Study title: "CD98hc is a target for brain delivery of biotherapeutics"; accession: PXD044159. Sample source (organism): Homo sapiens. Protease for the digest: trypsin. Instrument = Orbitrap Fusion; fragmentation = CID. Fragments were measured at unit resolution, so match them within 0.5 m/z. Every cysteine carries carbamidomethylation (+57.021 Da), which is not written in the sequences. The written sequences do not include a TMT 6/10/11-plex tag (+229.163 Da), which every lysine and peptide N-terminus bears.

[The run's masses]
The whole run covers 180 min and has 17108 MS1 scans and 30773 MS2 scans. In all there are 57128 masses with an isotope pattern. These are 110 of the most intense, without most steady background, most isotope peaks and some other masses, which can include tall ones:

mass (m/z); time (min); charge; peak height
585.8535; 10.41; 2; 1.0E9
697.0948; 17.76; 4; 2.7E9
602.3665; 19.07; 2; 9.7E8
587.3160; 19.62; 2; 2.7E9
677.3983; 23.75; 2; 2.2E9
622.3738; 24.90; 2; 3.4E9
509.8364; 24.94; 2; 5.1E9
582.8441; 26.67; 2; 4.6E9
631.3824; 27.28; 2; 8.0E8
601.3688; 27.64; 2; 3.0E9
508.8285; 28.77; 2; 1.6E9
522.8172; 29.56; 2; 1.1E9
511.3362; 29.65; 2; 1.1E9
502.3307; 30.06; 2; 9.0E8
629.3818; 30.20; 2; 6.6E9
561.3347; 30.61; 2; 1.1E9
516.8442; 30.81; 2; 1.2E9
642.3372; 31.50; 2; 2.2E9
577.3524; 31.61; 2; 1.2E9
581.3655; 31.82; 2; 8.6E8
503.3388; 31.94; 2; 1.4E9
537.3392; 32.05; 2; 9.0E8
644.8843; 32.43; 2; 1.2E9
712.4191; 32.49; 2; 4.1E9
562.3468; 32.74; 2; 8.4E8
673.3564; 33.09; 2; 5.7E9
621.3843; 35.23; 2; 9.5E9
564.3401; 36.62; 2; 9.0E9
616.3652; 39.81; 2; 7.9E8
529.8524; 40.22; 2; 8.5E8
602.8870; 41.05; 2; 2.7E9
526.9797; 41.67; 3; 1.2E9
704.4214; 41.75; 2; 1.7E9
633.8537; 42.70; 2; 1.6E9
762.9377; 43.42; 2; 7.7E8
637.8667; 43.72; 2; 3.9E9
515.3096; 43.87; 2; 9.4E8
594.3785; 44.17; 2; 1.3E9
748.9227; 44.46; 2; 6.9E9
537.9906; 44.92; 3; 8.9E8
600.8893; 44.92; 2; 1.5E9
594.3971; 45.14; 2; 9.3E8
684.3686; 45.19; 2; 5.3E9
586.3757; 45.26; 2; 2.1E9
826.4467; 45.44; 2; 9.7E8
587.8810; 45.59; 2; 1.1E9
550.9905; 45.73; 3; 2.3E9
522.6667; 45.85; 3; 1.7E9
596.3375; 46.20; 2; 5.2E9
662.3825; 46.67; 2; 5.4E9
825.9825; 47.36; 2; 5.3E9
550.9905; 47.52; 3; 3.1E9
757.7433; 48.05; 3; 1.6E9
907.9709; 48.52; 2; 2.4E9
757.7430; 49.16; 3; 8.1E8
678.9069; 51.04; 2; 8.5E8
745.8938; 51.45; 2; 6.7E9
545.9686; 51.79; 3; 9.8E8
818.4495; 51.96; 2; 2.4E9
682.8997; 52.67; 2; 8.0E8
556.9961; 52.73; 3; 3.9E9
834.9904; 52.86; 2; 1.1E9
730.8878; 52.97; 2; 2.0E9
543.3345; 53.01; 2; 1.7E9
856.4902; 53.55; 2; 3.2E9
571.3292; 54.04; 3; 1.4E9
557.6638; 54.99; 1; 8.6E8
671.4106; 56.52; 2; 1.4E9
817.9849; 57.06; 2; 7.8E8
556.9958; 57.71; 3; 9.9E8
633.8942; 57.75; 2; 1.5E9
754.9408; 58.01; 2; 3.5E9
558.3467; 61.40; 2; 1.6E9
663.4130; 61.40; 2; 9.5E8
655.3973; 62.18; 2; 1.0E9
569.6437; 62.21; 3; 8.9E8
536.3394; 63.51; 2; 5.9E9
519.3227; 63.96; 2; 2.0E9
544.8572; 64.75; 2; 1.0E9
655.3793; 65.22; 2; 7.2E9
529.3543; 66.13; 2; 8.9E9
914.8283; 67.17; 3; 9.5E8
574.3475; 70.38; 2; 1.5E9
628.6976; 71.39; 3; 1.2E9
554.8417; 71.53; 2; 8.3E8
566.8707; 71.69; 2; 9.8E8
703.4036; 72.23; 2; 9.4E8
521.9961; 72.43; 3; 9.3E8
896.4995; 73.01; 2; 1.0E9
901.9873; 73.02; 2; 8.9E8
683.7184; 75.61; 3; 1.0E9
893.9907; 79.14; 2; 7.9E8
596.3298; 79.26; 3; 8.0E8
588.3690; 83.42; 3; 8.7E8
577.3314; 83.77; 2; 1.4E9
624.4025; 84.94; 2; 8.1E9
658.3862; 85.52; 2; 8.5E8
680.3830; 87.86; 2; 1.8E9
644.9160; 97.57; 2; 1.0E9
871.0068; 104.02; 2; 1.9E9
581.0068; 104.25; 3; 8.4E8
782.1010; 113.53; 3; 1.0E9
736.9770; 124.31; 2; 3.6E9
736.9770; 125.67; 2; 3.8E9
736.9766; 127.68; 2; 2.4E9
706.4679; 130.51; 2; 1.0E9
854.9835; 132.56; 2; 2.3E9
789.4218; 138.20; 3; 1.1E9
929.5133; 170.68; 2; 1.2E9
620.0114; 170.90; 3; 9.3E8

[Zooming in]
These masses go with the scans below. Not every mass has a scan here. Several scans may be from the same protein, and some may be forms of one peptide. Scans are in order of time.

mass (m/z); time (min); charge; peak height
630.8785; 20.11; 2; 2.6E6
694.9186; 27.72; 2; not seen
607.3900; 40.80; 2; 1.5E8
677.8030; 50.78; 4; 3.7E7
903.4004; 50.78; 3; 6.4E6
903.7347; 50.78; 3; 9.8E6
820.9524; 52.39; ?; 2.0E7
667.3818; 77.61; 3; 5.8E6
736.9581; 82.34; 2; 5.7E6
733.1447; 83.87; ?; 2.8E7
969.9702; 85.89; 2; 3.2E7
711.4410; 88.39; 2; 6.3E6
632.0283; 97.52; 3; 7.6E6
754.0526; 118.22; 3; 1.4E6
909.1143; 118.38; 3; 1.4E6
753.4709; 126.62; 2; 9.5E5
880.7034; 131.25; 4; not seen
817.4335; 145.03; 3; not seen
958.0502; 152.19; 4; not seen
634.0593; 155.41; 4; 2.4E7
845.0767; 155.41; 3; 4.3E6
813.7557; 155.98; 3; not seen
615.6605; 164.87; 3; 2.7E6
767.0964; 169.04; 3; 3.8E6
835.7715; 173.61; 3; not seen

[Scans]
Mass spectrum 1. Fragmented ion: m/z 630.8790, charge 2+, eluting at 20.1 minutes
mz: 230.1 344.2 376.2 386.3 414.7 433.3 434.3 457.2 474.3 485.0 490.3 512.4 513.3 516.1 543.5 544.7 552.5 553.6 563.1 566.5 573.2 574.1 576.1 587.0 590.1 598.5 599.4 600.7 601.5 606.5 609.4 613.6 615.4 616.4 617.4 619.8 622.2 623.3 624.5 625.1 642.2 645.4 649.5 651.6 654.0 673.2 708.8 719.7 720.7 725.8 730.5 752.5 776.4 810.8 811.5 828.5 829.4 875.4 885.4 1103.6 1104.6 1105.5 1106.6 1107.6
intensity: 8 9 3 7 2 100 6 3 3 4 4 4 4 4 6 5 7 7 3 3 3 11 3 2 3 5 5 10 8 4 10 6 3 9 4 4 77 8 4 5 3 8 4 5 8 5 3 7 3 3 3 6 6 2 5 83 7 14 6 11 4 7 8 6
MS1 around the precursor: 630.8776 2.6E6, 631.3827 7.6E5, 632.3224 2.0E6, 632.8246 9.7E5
Marked peaks:
mz,ion
376.2,y1
433.3,y2
645.4,y4
776.4,y5
875.4,y6
386.3,b1
616.4,b3
828.5,b5
885.4,b6
811.5,b5-NH3
457.2,a2
622.2,precursor-H2O++
434.3,y2 isotope
617.4,b3 isotope
829.4,b5 isotope
Best hit: RVMPDGK - 95%
Source protein: Phenylalanine--tRNA ligase beta subunit (FARSB, Q9NSD9)

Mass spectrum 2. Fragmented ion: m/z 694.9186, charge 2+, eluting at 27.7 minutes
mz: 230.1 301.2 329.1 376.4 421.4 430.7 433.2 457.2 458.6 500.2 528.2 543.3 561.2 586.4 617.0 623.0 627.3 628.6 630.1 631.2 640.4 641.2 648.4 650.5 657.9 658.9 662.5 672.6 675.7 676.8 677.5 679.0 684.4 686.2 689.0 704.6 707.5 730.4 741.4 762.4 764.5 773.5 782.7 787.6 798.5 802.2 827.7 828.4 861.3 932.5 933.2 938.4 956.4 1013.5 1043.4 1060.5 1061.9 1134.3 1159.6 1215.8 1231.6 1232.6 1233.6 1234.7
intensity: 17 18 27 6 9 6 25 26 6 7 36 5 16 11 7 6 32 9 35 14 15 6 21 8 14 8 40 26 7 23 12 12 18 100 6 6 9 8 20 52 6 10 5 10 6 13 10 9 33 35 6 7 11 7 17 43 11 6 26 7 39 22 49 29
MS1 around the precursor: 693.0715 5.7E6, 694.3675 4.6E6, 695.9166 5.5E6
Marked peaks:
mz,ion
433.2,y2
561.2,y3
648.4,y4
762.4,y5
861.3,y6
932.5,y7
1060.5,y8
329.1,b1
457.2,b2
528.2,b3
627.3,b4
741.4,b5
828.4,b6
956.4,b7
1013.5,b8
543.3,y3-H2O
1043.4,y8-NH3
938.4,b7-H2O
301.2,a1
500.2,a3
686.2,precursor-H2O++
Best hit: VQAVNSQGK - 99%
Source protein: Neural cell adhesion molecule L1 (L1CAM, P32004)

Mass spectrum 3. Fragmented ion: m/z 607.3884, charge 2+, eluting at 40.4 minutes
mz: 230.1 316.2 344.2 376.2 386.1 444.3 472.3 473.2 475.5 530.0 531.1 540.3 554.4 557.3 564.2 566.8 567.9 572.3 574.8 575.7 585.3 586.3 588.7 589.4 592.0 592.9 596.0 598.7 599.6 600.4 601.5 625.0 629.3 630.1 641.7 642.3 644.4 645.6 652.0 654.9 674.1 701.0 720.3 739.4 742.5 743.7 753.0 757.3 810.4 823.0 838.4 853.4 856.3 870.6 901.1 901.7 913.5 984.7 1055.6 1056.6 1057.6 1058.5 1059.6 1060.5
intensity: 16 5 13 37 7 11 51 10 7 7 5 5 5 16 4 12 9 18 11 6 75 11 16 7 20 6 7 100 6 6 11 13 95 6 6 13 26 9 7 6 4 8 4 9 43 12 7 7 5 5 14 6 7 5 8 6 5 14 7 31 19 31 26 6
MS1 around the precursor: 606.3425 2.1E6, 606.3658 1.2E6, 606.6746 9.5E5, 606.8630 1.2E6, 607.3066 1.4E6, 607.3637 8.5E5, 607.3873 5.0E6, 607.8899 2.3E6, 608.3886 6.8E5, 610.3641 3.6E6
Marked peaks:
mz,ion
376.2,y1
572.3,y3
629.3,y4
742.5,y5
870.6,y6
344.2,b1
472.3,b2
585.3,b3
642.3,b4
739.4,b5
838.4,b6
554.4,y3-H2O
853.4,y6-NH3
316.2,a1
444.3,a2
557.3,a3
810.4,a6
598.7,precursor-H2O++
473.2,b2 isotope
586.3,b3 isotope
Best hit: NQIGPVK - 99%
Source protein: Nidogen-2 (NID2, Q14112)

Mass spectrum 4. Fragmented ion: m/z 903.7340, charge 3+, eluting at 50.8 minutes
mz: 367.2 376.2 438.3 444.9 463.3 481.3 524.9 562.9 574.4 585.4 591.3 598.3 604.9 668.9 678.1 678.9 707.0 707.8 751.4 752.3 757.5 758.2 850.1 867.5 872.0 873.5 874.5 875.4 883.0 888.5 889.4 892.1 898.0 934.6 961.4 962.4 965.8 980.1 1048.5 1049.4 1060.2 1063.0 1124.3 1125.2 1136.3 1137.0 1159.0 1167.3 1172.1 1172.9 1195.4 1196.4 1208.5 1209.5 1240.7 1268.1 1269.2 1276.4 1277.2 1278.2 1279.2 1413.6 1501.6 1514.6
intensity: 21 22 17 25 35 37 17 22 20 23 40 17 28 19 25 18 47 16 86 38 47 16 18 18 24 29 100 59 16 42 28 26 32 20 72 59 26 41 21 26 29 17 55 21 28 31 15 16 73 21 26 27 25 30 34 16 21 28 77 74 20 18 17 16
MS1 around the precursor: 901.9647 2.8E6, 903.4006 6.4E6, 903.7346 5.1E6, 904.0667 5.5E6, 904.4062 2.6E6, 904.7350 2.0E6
Marked peaks:
mz,ion
376.2,y1
463.3,y2
591.3,y3
751.4,y4
888.5,y5
444.9,y5++
1048.5,y6
524.9,y6++
1208.5,y7
604.9,y7++
707.0,y9++
757.5,y10++
874.5,y12++
1136.3,y16++
367.2,b1
438.3,b2
585.4,b3
961.4,b6
481.3,b6++
562.9,b7++
1195.4,b8
598.3,b8++
1167.3,b17++
752.3,y4 isotope
889.4,y5 isotope
Best hit: HAFCTDYATGFCCHCQSK with an M+1 precursor - 55%
Source protein: Nidogen-2 (NID2, Q14112), if the peptide is right

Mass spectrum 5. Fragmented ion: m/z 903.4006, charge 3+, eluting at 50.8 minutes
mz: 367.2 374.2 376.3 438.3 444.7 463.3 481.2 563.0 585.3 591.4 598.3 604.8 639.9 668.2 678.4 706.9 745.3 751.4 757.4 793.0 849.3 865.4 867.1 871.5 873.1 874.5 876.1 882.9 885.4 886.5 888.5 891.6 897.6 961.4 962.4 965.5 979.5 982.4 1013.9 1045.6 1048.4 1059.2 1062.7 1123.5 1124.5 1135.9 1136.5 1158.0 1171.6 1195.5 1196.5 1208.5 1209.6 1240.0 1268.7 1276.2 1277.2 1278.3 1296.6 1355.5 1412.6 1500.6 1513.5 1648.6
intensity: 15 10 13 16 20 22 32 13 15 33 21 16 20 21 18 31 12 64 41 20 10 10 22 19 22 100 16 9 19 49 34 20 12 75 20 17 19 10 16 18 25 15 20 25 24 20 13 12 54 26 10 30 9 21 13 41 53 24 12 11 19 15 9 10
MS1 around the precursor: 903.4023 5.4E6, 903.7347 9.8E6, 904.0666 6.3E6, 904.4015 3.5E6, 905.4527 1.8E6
Marked peaks:
mz,ion
376.3,y1
463.3,y2
591.4,y3
751.4,y4
888.5,y5
1048.4,y6
1208.5,y7
604.8,y7++
1355.5,y8
678.4,y8++
1412.6,y9
706.9,y9++
1513.5,y10
757.4,y10++
793.0,y11++
874.5,y12++
982.4,y14++
1062.7,y15++
1135.9,y16++
1171.6,y17++
367.2,b1
438.3,b2
585.3,b3
745.3,b4
961.4,b6
481.2,b6++
563.0,b7++
1195.5,b8
598.3,b8++
1296.6,b9
1500.6,b11
979.5,b14++
1123.5,b16++
871.5,y5-NH3
865.4,y12-H2O++
639.9,b9-H2O++
1158.0,b17-H2O++
897.6,precursor-H2O+++
962.4,b6 isotope
1196.5,b8 isotope
1209.6,y7 isotope
Best hit: HAFCTDYATGFCCHCQSK - 99%
Source protein: Nidogen-2 (NID2, Q14112)

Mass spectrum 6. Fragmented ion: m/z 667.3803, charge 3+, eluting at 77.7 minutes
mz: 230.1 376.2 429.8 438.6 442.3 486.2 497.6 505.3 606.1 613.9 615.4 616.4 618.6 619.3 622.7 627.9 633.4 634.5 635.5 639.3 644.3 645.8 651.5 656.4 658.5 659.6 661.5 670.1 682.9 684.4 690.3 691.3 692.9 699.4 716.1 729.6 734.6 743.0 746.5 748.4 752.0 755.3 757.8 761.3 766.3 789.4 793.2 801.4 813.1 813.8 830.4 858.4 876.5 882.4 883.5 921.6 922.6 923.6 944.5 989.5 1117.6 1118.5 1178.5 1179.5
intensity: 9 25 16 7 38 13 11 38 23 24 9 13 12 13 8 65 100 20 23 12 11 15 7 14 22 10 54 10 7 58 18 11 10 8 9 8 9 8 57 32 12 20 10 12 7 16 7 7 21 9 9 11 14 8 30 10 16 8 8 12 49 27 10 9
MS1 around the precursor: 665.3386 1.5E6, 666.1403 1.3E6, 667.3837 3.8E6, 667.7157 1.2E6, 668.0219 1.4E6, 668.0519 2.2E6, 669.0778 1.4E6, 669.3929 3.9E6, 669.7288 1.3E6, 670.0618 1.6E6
Marked peaks:
mz,ion
376.2,y1
505.3,y2
746.5,y4
883.5,y5
442.3,y5++
757.8,y11++
486.2,b2
690.3,b4
789.4,b5
876.5,b6
438.6,b6++
989.5,b7
1117.6,b8
627.9,b9++
748.4,b11++
429.8,b6-H2O++
615.4,b3-H2O or y3-H2O
616.4,y3-NH3 or b3-NH3
633.4,y3 or b3
684.4,y10++ or b10++
813.1,b12++ or y12-H2O++
661.5,precursor-H2O+++
1118.5,b8 isotope
Best hit: QQFGVSLQHLQEK - 99%
Source protein: Rho GTPase-activating protein 1 (ARHGAP1, Q07960)

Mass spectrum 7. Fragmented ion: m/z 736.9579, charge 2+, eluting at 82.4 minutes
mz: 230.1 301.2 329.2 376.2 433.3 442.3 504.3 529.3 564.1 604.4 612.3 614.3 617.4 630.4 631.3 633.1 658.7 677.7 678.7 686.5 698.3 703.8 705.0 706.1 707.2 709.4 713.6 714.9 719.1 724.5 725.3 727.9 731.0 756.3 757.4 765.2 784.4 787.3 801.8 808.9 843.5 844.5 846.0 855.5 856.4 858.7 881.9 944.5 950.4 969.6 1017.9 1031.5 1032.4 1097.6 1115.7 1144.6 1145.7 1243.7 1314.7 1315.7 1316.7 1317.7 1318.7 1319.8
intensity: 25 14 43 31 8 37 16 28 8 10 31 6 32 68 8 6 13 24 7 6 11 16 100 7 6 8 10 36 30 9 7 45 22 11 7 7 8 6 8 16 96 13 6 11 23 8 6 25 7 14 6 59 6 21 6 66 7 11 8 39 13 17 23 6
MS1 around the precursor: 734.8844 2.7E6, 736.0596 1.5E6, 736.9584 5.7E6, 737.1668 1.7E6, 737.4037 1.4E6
Marked peaks:
mz,ion
376.2,y1
504.3,y2
617.4,y3
843.5,y5
944.5,y6
1031.5,y7
1144.6,y8
329.2,b1
442.3,b2
529.3,b3
630.4,b4
856.4,b6
969.6,b7
1097.6,b8
612.3,b4-H2O
709.4,b5-H2O
301.2,a1
727.9,precursor-H2O++
631.3,b4 isotope
844.5,y5 isotope
1032.4,y7 isotope
1145.7,y8 isotope
Best hit: VLSTPEIQK - 99%
Source protein: Melanotransferrin (MELTF, P08582)

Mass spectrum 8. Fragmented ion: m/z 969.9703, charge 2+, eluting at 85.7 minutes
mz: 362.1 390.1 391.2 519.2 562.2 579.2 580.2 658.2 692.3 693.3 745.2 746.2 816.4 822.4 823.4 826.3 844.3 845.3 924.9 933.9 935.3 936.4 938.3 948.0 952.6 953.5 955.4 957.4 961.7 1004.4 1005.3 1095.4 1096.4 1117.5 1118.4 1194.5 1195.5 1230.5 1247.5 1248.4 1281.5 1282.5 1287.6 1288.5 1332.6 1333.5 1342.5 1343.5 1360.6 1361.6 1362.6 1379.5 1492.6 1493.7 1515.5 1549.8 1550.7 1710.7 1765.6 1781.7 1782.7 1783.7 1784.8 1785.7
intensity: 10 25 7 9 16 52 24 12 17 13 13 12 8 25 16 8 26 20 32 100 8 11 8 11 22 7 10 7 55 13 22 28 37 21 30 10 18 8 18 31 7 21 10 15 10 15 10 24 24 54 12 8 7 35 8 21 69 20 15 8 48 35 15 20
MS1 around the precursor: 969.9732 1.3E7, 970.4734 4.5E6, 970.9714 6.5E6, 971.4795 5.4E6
Marked peaks: none made
Best hit: none found

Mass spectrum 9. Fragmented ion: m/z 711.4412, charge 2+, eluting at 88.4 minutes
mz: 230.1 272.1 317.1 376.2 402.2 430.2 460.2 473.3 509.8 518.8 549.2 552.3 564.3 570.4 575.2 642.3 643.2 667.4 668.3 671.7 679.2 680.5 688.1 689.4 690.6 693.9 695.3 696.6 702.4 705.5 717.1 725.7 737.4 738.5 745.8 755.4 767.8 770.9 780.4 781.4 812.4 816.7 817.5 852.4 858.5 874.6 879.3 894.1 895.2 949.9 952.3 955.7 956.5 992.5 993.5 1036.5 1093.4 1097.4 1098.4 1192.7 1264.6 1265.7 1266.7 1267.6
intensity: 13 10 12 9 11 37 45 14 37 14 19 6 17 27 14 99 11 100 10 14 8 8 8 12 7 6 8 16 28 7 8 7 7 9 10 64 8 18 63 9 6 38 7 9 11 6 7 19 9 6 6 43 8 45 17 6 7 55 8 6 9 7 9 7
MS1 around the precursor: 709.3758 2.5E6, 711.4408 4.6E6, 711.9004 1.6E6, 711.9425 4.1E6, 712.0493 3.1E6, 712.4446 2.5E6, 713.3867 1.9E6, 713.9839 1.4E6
Marked peaks:
mz,ion
376.2,y1
473.3,y2
570.4,y3
667.4,y4
780.4,y5
992.5,y7
317.1,b1
430.2,b2
642.3,b4
755.4,b5
852.4,b6
552.3,y3-H2O
737.4,b5-H2O
402.2,a2
702.4,precursor-H2O++
643.2,b4 isotope
668.3,y4 isotope
781.4,y5 isotope
993.5,y7 isotope
Best hit: SLPDLPPPK - 99%
Source protein: Actin filament-associated protein 1-like 2 (AFAP1L2, Q8N4X5)

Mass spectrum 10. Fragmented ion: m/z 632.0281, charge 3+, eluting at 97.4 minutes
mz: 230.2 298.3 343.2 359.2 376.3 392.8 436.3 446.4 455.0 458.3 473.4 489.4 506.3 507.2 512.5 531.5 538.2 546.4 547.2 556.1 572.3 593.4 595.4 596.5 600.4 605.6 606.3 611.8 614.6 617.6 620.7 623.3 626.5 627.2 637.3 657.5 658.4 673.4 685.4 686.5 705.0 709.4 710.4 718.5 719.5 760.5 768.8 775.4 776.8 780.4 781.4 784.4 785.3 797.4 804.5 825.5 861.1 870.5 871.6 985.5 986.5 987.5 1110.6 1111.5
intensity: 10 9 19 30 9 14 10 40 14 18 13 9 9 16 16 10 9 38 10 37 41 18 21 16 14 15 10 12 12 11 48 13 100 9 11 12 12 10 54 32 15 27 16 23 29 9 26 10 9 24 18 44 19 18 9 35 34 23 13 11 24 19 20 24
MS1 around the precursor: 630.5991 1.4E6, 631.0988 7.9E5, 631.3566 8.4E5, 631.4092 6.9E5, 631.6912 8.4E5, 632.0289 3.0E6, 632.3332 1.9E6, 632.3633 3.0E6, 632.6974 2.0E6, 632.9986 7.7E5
Marked peaks:
mz,ion
359.2,y3
458.3,y4
595.4,y5
298.3,y5++
709.4,y6
780.4,y7
455.0,y8++
512.5,y9++
1110.6,y10
556.1,y10++
605.6,y11++
343.2,b1
572.3,b3
685.4,b4
784.4,b5
986.5,b7
593.4,b9++
657.5,a4
785.3,b5 isotope
987.5,b7 isotope
Best hit: ITQLVSDQANHVLAR - 99%
Source protein: Kinesin-like protein KIF21A (KIF21A, Q7Z4S6)

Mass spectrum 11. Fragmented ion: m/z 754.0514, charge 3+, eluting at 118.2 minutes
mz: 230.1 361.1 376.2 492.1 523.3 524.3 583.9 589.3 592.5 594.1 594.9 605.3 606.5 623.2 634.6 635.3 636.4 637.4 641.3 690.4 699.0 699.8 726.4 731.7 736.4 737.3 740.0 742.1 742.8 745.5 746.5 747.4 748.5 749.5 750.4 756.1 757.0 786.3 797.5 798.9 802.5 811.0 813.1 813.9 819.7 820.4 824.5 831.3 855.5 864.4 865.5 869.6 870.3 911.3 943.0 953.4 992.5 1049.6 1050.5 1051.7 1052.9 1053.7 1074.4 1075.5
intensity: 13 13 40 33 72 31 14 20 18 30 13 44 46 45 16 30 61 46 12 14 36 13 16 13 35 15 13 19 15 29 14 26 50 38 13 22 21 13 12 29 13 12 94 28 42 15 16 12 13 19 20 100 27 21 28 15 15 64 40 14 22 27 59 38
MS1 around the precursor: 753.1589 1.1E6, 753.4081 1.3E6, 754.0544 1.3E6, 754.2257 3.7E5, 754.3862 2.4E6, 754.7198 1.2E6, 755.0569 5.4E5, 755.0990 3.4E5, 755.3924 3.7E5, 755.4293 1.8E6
Marked peaks:
mz,ion
376.2,y1
523.3,y2
636.4,y3
749.5,y4
864.4,y5
992.5,y6
1049.6,y7
594.1,y8++
819.7,y12++
361.1,b1
623.2,b3
911.3,b6
1074.4,b7
606.5,b8++
635.3,b9++
699.0,b10++
756.1,b11++
813.1,b12++
869.6,b13++
943.0,b14++
605.3,b3-H2O
524.3,y2 isotope
750.4,y4 isotope
1050.5,y7 isotope
1075.5,b7 isotope
Best hit: MFDSSNYHGQDLLFK - 99%
Source protein: Melanotransferrin (MELTF, P08582)

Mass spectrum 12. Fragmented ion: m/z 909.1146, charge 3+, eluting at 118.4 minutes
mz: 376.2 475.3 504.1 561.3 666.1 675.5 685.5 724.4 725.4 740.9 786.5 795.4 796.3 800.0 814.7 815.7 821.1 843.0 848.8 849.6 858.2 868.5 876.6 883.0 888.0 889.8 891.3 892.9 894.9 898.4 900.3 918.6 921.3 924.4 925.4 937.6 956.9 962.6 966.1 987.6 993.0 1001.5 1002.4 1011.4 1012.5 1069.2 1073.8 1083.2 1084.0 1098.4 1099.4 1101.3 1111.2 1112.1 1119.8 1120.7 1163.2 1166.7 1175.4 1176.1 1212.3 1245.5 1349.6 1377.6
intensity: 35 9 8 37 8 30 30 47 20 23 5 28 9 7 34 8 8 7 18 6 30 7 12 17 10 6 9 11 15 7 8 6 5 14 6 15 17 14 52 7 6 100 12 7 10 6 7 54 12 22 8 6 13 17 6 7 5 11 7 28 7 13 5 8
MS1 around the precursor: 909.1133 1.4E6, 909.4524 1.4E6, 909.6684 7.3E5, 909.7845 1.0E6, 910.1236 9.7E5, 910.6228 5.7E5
Marked peaks:
mz,ion
376.2,y1
561.3,y3
724.4,y4
795.4,y5
924.4,y6
1011.4,y7
1098.4,y8
1245.5,y9
900.3,b6
987.6,b7
1349.6,b10
675.5,b10++
740.9,b11++
814.7,b12++
858.2,b13++
966.1,b15++
1001.5,b16++
1083.2,b17++
1175.4,b19++
956.9,b15-H2O++
892.9,b14-NH3++ or b14-H2O++
725.4,y4 isotope
796.3,y5 isotope
925.4,y6 isotope
1099.4,y8 isotope
Best hit: LFSHEGSSFQMFSSEAYGQK - 99%
Source protein: Melanotransferrin (MELTF, P08582)

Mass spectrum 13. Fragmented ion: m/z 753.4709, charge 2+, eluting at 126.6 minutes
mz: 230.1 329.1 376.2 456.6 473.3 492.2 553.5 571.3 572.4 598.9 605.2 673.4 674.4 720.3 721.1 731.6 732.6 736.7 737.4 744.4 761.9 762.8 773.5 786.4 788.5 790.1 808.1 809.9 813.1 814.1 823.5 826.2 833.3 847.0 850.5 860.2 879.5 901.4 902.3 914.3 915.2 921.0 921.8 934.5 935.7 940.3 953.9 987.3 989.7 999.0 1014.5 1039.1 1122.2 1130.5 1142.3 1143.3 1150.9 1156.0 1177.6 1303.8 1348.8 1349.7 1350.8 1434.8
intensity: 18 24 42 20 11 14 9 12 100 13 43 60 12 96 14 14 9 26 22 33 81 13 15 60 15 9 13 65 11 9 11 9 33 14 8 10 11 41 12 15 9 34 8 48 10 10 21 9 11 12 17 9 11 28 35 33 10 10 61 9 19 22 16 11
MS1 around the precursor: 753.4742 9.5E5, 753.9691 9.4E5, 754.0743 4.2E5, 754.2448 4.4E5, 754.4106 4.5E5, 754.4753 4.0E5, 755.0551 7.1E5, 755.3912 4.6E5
Marked peaks:
mz,ion
376.2,y1
572.4,y3
673.4,y4
786.4,y5
901.4,y6
1014.5,y7
1177.6,y8
329.1,b1
492.2,b2
605.2,b3
720.3,b4
833.3,b5
934.5,b6
1130.5,b8
744.4,precursor-H2O++
674.4,y4 isotope
721.1,b4 isotope
902.3,y6 isotope
Best hit: VYLDLTPVK - 99%
Source protein: Actin filament-associated protein 1-like 2 (AFAP1L2, Q8N4X5)

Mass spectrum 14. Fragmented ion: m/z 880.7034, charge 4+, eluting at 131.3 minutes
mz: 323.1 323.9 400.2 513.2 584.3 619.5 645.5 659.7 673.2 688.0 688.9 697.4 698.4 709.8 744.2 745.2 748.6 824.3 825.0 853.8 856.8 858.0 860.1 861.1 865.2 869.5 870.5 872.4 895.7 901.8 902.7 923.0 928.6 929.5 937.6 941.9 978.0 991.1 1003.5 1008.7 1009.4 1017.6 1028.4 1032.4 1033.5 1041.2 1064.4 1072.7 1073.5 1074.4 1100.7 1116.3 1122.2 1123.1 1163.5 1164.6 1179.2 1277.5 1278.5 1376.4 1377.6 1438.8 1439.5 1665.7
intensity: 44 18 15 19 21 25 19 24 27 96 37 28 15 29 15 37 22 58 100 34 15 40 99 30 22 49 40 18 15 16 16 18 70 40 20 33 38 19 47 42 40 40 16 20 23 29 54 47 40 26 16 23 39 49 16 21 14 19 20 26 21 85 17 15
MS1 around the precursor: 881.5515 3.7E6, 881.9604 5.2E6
Marked peaks:
mz,ion
645.5,y3
323.1,y3++
659.7,y10++
688.0,y11++
860.1,y14++
928.6,y15++
619.5,y15+++
1008.7,y16++
1072.7,y17++
1122.2,y18++
748.6,y18+++
1179.2,y19++
923.0,y22+++
941.9,y23+++
1003.5,y25+++
1041.2,y26+++
400.2,b2
513.2,b3
584.3,b4
697.4,b5
869.5,b7
1032.4,b8
1163.5,b9
1277.5,b10
901.8,b14++
698.4,b5 isotope
Best hit: GLLALGDYMNVQCHACIGGTNVGEDIRK - 99%
Source protein: Eukaryotic initiation factor 4A-III (EIF4A3, P38919)

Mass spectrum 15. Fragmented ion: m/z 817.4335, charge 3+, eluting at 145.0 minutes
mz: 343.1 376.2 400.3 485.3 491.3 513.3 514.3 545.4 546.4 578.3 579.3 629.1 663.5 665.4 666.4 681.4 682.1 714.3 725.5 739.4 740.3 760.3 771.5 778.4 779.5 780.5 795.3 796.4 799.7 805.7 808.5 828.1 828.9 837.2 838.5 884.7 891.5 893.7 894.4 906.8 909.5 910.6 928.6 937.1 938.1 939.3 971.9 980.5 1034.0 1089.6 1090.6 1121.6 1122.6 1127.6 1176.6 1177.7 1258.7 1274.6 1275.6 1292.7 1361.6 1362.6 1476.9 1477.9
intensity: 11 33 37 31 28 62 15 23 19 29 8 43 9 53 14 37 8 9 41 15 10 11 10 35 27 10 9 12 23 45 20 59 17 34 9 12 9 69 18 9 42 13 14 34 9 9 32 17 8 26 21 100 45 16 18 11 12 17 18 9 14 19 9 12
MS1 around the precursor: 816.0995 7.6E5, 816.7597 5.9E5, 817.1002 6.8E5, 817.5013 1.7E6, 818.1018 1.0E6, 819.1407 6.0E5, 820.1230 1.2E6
Marked peaks:
mz,ion
376.2,y1
491.3,y2
578.3,y3
665.4,y4
778.4,y5
891.5,y6
1089.6,y8
545.4,y8++
1176.6,y9
795.3,b5
939.3,b7
1127.6,b9
1274.6,b10
1361.6,b11
681.4,b11++
837.2,b14++
893.7,b15++
937.1,b16++
980.5,b17++
629.1,b10-H2O++
771.5,b13-H2O++
828.1,b14-H2O++ or y14++
579.3,y3 isotope
666.4,y4 isotope
1090.6,y8 isotope
1177.7,y9 isotope
Best hit: APYFSGSSTFSPTILSSDK - 99%
Source protein: Kinesin-like protein KIF21A (KIF21A, Q7Z4S6)

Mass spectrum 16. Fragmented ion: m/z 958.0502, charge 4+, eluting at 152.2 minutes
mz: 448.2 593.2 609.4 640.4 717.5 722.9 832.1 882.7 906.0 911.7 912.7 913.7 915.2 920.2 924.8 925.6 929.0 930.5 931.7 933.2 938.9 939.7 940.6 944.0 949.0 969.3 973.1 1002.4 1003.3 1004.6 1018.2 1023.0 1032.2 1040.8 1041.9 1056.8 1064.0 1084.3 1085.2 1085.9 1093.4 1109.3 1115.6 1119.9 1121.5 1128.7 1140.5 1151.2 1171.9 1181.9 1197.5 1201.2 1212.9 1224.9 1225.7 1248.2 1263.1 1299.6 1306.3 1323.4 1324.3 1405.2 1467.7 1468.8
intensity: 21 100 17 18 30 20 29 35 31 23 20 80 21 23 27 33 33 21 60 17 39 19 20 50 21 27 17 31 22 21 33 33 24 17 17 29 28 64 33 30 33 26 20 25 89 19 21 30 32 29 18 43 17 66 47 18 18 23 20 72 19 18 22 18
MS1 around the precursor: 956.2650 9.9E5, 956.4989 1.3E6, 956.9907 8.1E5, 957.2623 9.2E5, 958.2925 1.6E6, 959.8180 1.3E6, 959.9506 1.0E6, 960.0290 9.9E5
Marked peaks:
mz,ion
924.8,y6
1299.6,y9
832.1,y12++
1405.2,y20++
640.4,b4
913.7,b12++
1084.3,b15++
1119.9,b16++
1201.2,b17++
1323.4,b19++
882.7,b19+++
931.7,b20+++
1121.5,b23+++
969.3,b21+++ or y21-H2O+++
1002.4,y15++ or b22+++
Best hit: IAILHENFTTVKPEDAYEDFIVKPPVR - 90%
Source protein: Cytoplasmic dynein 1 light intermediate chain 2 (DYNC1LI2, O43237)

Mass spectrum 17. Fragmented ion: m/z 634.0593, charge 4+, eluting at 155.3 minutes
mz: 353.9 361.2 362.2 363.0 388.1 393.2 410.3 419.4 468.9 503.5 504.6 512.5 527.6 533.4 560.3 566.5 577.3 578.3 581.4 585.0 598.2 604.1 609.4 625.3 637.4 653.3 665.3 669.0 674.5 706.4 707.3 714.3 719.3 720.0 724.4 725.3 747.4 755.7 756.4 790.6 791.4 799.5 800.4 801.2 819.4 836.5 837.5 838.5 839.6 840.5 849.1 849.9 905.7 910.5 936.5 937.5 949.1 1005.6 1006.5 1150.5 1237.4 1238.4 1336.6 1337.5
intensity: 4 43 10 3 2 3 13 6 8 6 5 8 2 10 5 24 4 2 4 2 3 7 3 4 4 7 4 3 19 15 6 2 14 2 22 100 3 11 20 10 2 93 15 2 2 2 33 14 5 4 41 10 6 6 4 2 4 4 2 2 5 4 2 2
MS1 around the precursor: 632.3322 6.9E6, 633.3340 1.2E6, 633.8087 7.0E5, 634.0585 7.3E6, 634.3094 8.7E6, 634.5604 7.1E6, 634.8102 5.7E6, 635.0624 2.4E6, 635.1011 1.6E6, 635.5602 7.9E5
Marked peaks:
mz,ion
361.2,y2
577.3,y4
714.3,y5
581.4,y8++
674.5,y10++
799.5,y12++
533.4,y12+++
849.1,y13++
566.5,y13+++
905.7,y14++
949.1,y15++
393.2,b1
637.4,b3
724.4,b4
837.5,b5
936.5,b6
468.9,b6++
910.5,b13++
725.3,b16+++
790.6,y12-H2O++
706.4,b4-H2O
819.4,b5-H2O
1005.6,b7-H2O
719.3,b16-H2O+++
609.4,a3
512.5,b7++ or y7++
755.7,y11++ or b11++
362.2,y2 isotope
578.3,y4 isotope
707.3,b4-H2O isotope
838.5,b5 isotope
937.5,b6 isotope
Best hit: YPFSIVSYADHFYHTDWR - 99%
Source protein: Nidogen-2 (NID2, Q14112)

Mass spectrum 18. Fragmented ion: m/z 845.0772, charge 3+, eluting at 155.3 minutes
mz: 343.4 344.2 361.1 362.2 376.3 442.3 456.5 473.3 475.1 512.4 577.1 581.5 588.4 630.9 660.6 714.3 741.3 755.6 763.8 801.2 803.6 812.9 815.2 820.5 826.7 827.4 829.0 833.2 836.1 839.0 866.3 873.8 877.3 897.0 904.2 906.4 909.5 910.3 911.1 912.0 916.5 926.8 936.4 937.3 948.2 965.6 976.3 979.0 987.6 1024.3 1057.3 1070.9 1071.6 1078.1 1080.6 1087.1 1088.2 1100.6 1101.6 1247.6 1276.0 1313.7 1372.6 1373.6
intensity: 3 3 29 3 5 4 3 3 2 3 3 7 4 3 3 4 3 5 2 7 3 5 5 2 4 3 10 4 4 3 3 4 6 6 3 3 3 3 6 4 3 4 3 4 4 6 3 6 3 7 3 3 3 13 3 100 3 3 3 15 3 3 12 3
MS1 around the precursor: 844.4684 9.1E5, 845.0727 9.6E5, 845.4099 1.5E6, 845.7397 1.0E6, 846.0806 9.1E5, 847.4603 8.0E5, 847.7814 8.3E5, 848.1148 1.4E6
Same neutral mass as scan 17, at another charge and at about the same time. Recurring here: that scan's b6, y2, y4 and y5.
Marked peaks:
mz,ion
361.1,y2
577.1,y4
714.3,y5
877.3,y6
936.4,b6
1372.6,b10
829.0,b12++
979.0,b14++
1087.1,b16++
1078.1,b16-H2O++
362.2,y2 isotope
1373.6,b10 isotope
Best hit: YPFSIVSYADHFYHTDWR - 90%
Source protein: Nidogen-2 (NID2, Q14112)

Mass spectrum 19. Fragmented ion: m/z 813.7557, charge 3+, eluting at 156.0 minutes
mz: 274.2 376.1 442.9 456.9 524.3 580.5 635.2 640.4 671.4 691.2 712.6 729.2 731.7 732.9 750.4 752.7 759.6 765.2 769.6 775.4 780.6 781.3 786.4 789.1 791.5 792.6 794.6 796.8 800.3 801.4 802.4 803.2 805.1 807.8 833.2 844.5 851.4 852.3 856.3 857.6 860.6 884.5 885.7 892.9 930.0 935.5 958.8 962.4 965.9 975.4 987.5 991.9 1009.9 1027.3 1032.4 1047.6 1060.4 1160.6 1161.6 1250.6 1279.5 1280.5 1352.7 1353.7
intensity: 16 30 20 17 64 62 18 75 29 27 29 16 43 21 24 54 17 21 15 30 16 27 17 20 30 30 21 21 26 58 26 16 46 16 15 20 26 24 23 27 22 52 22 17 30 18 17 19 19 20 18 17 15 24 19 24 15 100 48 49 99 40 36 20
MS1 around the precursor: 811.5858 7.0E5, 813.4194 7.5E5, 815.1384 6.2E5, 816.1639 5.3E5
Marked peaks:
mz,ion
1279.5,y10
640.4,y10++
671.4,b4
884.5,b6
442.9,b6++
1047.6,b7
524.3,b7++
1160.6,b8
750.4,b11++
857.6,b13-H2O++
807.8,precursor-H2O+++
885.7,b6 isotope
1161.6,b8 isotope
1280.5,y10 isotope
Best hit: TNLIVNYLPQNMTQEEFR - 90%
Source protein: ELAV-like protein 4 (ELAVL4, P26378)

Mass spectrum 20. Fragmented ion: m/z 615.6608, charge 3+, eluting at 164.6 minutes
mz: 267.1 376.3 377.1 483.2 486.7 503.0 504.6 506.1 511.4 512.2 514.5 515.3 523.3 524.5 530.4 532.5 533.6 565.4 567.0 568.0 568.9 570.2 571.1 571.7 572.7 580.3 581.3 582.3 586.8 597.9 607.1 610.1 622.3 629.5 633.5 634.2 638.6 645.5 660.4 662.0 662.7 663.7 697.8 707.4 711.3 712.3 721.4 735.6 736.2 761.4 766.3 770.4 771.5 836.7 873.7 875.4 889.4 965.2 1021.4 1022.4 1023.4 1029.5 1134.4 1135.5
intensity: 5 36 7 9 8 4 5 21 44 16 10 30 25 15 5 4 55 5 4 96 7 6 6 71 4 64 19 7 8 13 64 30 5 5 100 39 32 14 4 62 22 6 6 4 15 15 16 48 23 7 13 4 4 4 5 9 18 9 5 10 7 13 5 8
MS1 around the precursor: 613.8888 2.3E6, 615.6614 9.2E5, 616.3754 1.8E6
Marked peaks:
mz,ion
376.3,y1
523.3,y2
580.3,y3
711.3,y4
486.7,y6++
571.7,y8++
607.1,b3
761.4,b5
1021.4,b7
511.4,b7++
1134.4,b8
568.0,b8++
633.5,b9++
662.0,b10++
735.6,b11++
581.3,y3 isotope
Best hit: FDDPGLM(+15.99)LMGFK - 90% or FDDP(+15.99)GLMLMGFK - 10%
Too few site-determining ions to place the modification firmly.
Source protein: X-ray repair cross-complementing protein 6 (XRCC6, P12956)

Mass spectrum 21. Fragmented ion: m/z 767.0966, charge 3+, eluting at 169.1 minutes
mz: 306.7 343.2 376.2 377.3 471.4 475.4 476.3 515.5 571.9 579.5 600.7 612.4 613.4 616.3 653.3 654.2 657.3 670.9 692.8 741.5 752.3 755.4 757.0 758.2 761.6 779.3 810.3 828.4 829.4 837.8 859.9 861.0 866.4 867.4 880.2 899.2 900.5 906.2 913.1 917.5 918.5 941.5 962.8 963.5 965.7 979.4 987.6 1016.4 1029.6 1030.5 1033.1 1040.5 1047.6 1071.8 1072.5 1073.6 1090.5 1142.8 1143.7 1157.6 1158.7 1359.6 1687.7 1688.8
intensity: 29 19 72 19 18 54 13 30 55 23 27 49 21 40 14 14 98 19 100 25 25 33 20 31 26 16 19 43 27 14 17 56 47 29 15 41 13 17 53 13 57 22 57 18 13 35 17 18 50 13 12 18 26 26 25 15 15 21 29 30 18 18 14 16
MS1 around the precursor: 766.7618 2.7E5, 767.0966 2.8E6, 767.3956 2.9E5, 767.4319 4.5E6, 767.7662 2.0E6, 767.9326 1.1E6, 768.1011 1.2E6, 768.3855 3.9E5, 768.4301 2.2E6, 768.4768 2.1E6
Marked peaks:
mz,ion
376.2,y1
475.4,y2
612.4,y3
306.7,y3++
741.5,y4
828.4,y5
941.5,y6
471.4,y6++
1157.6,y8
579.5,y8++
979.4,y14++
343.2,b1
653.3,b3
752.3,b4
866.4,b5
1029.6,b6
571.9,b7++
1687.7,b12
913.1,b13++
962.8,b14++
810.3,y5-H2O
670.9,b9-H2O++
377.3,y1 isotope
476.3,y2 isotope
613.4,y3 isotope
829.4,y5 isotope
867.4,b5 isotope
1030.5,b6 isotope
1158.7,y8 isotope
1688.8,b12 isotope
Best hit: IFYVNYLSELSEHVK - 99%
Source protein: Rho GTPase-activating protein 1 (ARHGAP1, Q07960)

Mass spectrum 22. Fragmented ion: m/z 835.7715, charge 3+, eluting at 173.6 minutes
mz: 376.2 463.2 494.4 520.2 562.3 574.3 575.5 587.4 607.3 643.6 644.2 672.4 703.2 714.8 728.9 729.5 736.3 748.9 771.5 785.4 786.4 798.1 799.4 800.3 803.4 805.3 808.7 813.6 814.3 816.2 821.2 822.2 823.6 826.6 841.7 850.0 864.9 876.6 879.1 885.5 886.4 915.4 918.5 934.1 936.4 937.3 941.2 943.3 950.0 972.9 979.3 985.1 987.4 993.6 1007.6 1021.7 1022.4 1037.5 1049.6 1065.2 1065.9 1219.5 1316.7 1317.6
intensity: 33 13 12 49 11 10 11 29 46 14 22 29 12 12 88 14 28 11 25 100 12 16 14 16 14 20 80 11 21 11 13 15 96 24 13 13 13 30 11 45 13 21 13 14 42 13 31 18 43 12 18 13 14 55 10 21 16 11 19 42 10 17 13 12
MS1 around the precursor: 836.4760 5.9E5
Marked peaks:
mz,ion
376.2,y1
463.2,y2
520.2,y3
607.3,y4
736.3,y5
823.6,y6
936.4,y7
1049.6,y8
1219.5,y10
987.4,b7
494.4,b7++
587.4,b8++
643.6,b9++
672.4,b10++
728.9,b11++
785.4,b12++
885.5,b14++
950.0,b15++
993.6,b16++
1065.2,b18++
876.6,b14-H2O++
941.2,b15-H2O++
937.3,y7 isotope
Best hit: SSEEMGHWLGLLLSESGSK - 99%
Source protein: Actin filament-associated protein 1-like 2 (AFAP1L2, Q8N4X5)

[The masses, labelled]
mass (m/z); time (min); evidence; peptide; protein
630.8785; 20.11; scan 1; RVMPDGK; FARSB
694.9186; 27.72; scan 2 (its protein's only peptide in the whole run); VQAVNSQGK; L1CAM (rests on one peptide)
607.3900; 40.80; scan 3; NQIGPVK; NID2
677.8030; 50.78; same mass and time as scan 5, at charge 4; HAFCTDYATGFCCHCQSK; NID2
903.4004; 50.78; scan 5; HAFCTDYATGFCCHCQSK; NID2
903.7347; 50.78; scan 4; HAFCTDYATGFCCHCQSK with an M+1 precursor (uncertain); NID2, if the peptide is right
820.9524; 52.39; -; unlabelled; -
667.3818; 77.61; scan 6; QQFGVSLQHLQEK; ARHGAP1
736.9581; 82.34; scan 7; VLSTPEIQK; MELTF
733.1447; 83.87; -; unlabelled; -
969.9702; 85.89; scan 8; unlabelled; -
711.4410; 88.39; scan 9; SLPDLPPPK; AFAP1L2
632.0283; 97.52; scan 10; ITQLVSDQANHVLAR; KIF21A
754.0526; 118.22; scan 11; MFDSSNYHGQDLLFK; MELTF
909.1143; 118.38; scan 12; LFSHEGSSFQMFSSEAYGQK; MELTF
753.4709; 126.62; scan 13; VYLDLTPVK; AFAP1L2
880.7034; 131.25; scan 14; GLLALGDYMNVQCHACIGGTNVGEDIRK; EIF4A3
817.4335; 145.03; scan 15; APYFSGSSTFSPTILSSDK; KIF21A
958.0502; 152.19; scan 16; IAILHENFTTVKPEDAYEDFIVKPPVR; DYNC1LI2
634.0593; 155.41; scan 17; YPFSIVSYADHFYHTDWR; NID2
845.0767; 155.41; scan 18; YPFSIVSYADHFYHTDWR; NID2
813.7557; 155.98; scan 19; TNLIVNYLPQNMTQEEFR; ELAVL4
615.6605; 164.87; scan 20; FDDPGLM(+15.99)LMGFK (site uncertain); XRCC6
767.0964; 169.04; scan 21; IFYVNYLSELSEHVK; ARHGAP1
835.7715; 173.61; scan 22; SSEEMGHWLGLLLSESGSK; AFAP1L2

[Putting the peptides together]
- Scans 3, 5, 17 and 18: 3 peptides of Nidogen-2 (NID2, Q14112). These scans cover residues 498-515, 746-752 and 1317-1334 of its 1375 residues. Scan 4 may belong here too.
- Scans 6 and 21: 2 peptides of Rho GTPase-activating protein 1 (ARHGAP1, Q07960). These scans cover residues 186-200 and 240-252 of its 439 residues.
- Scans 7, 11 and 12: 3 peptides of Melanotransferrin (MELTF, P08582). These scans cover residues 302-321, 370-378 and 660-674 of its 738 residues.
- Scans 9, 13 and 22: 3 peptides of Actin filament-associated protein 1-like 2 (AFAP1L2, Q8N4X5). These scans cover residues 96-104, 431-449 and 536-544 of its 818 residues.
- Scans 10 and 15: 2 peptides of Kinesin-like protein KIF21A (KIF21A, Q7Z4S6). These scans cover residues 453-467 and 514-532 of its 1674 residues.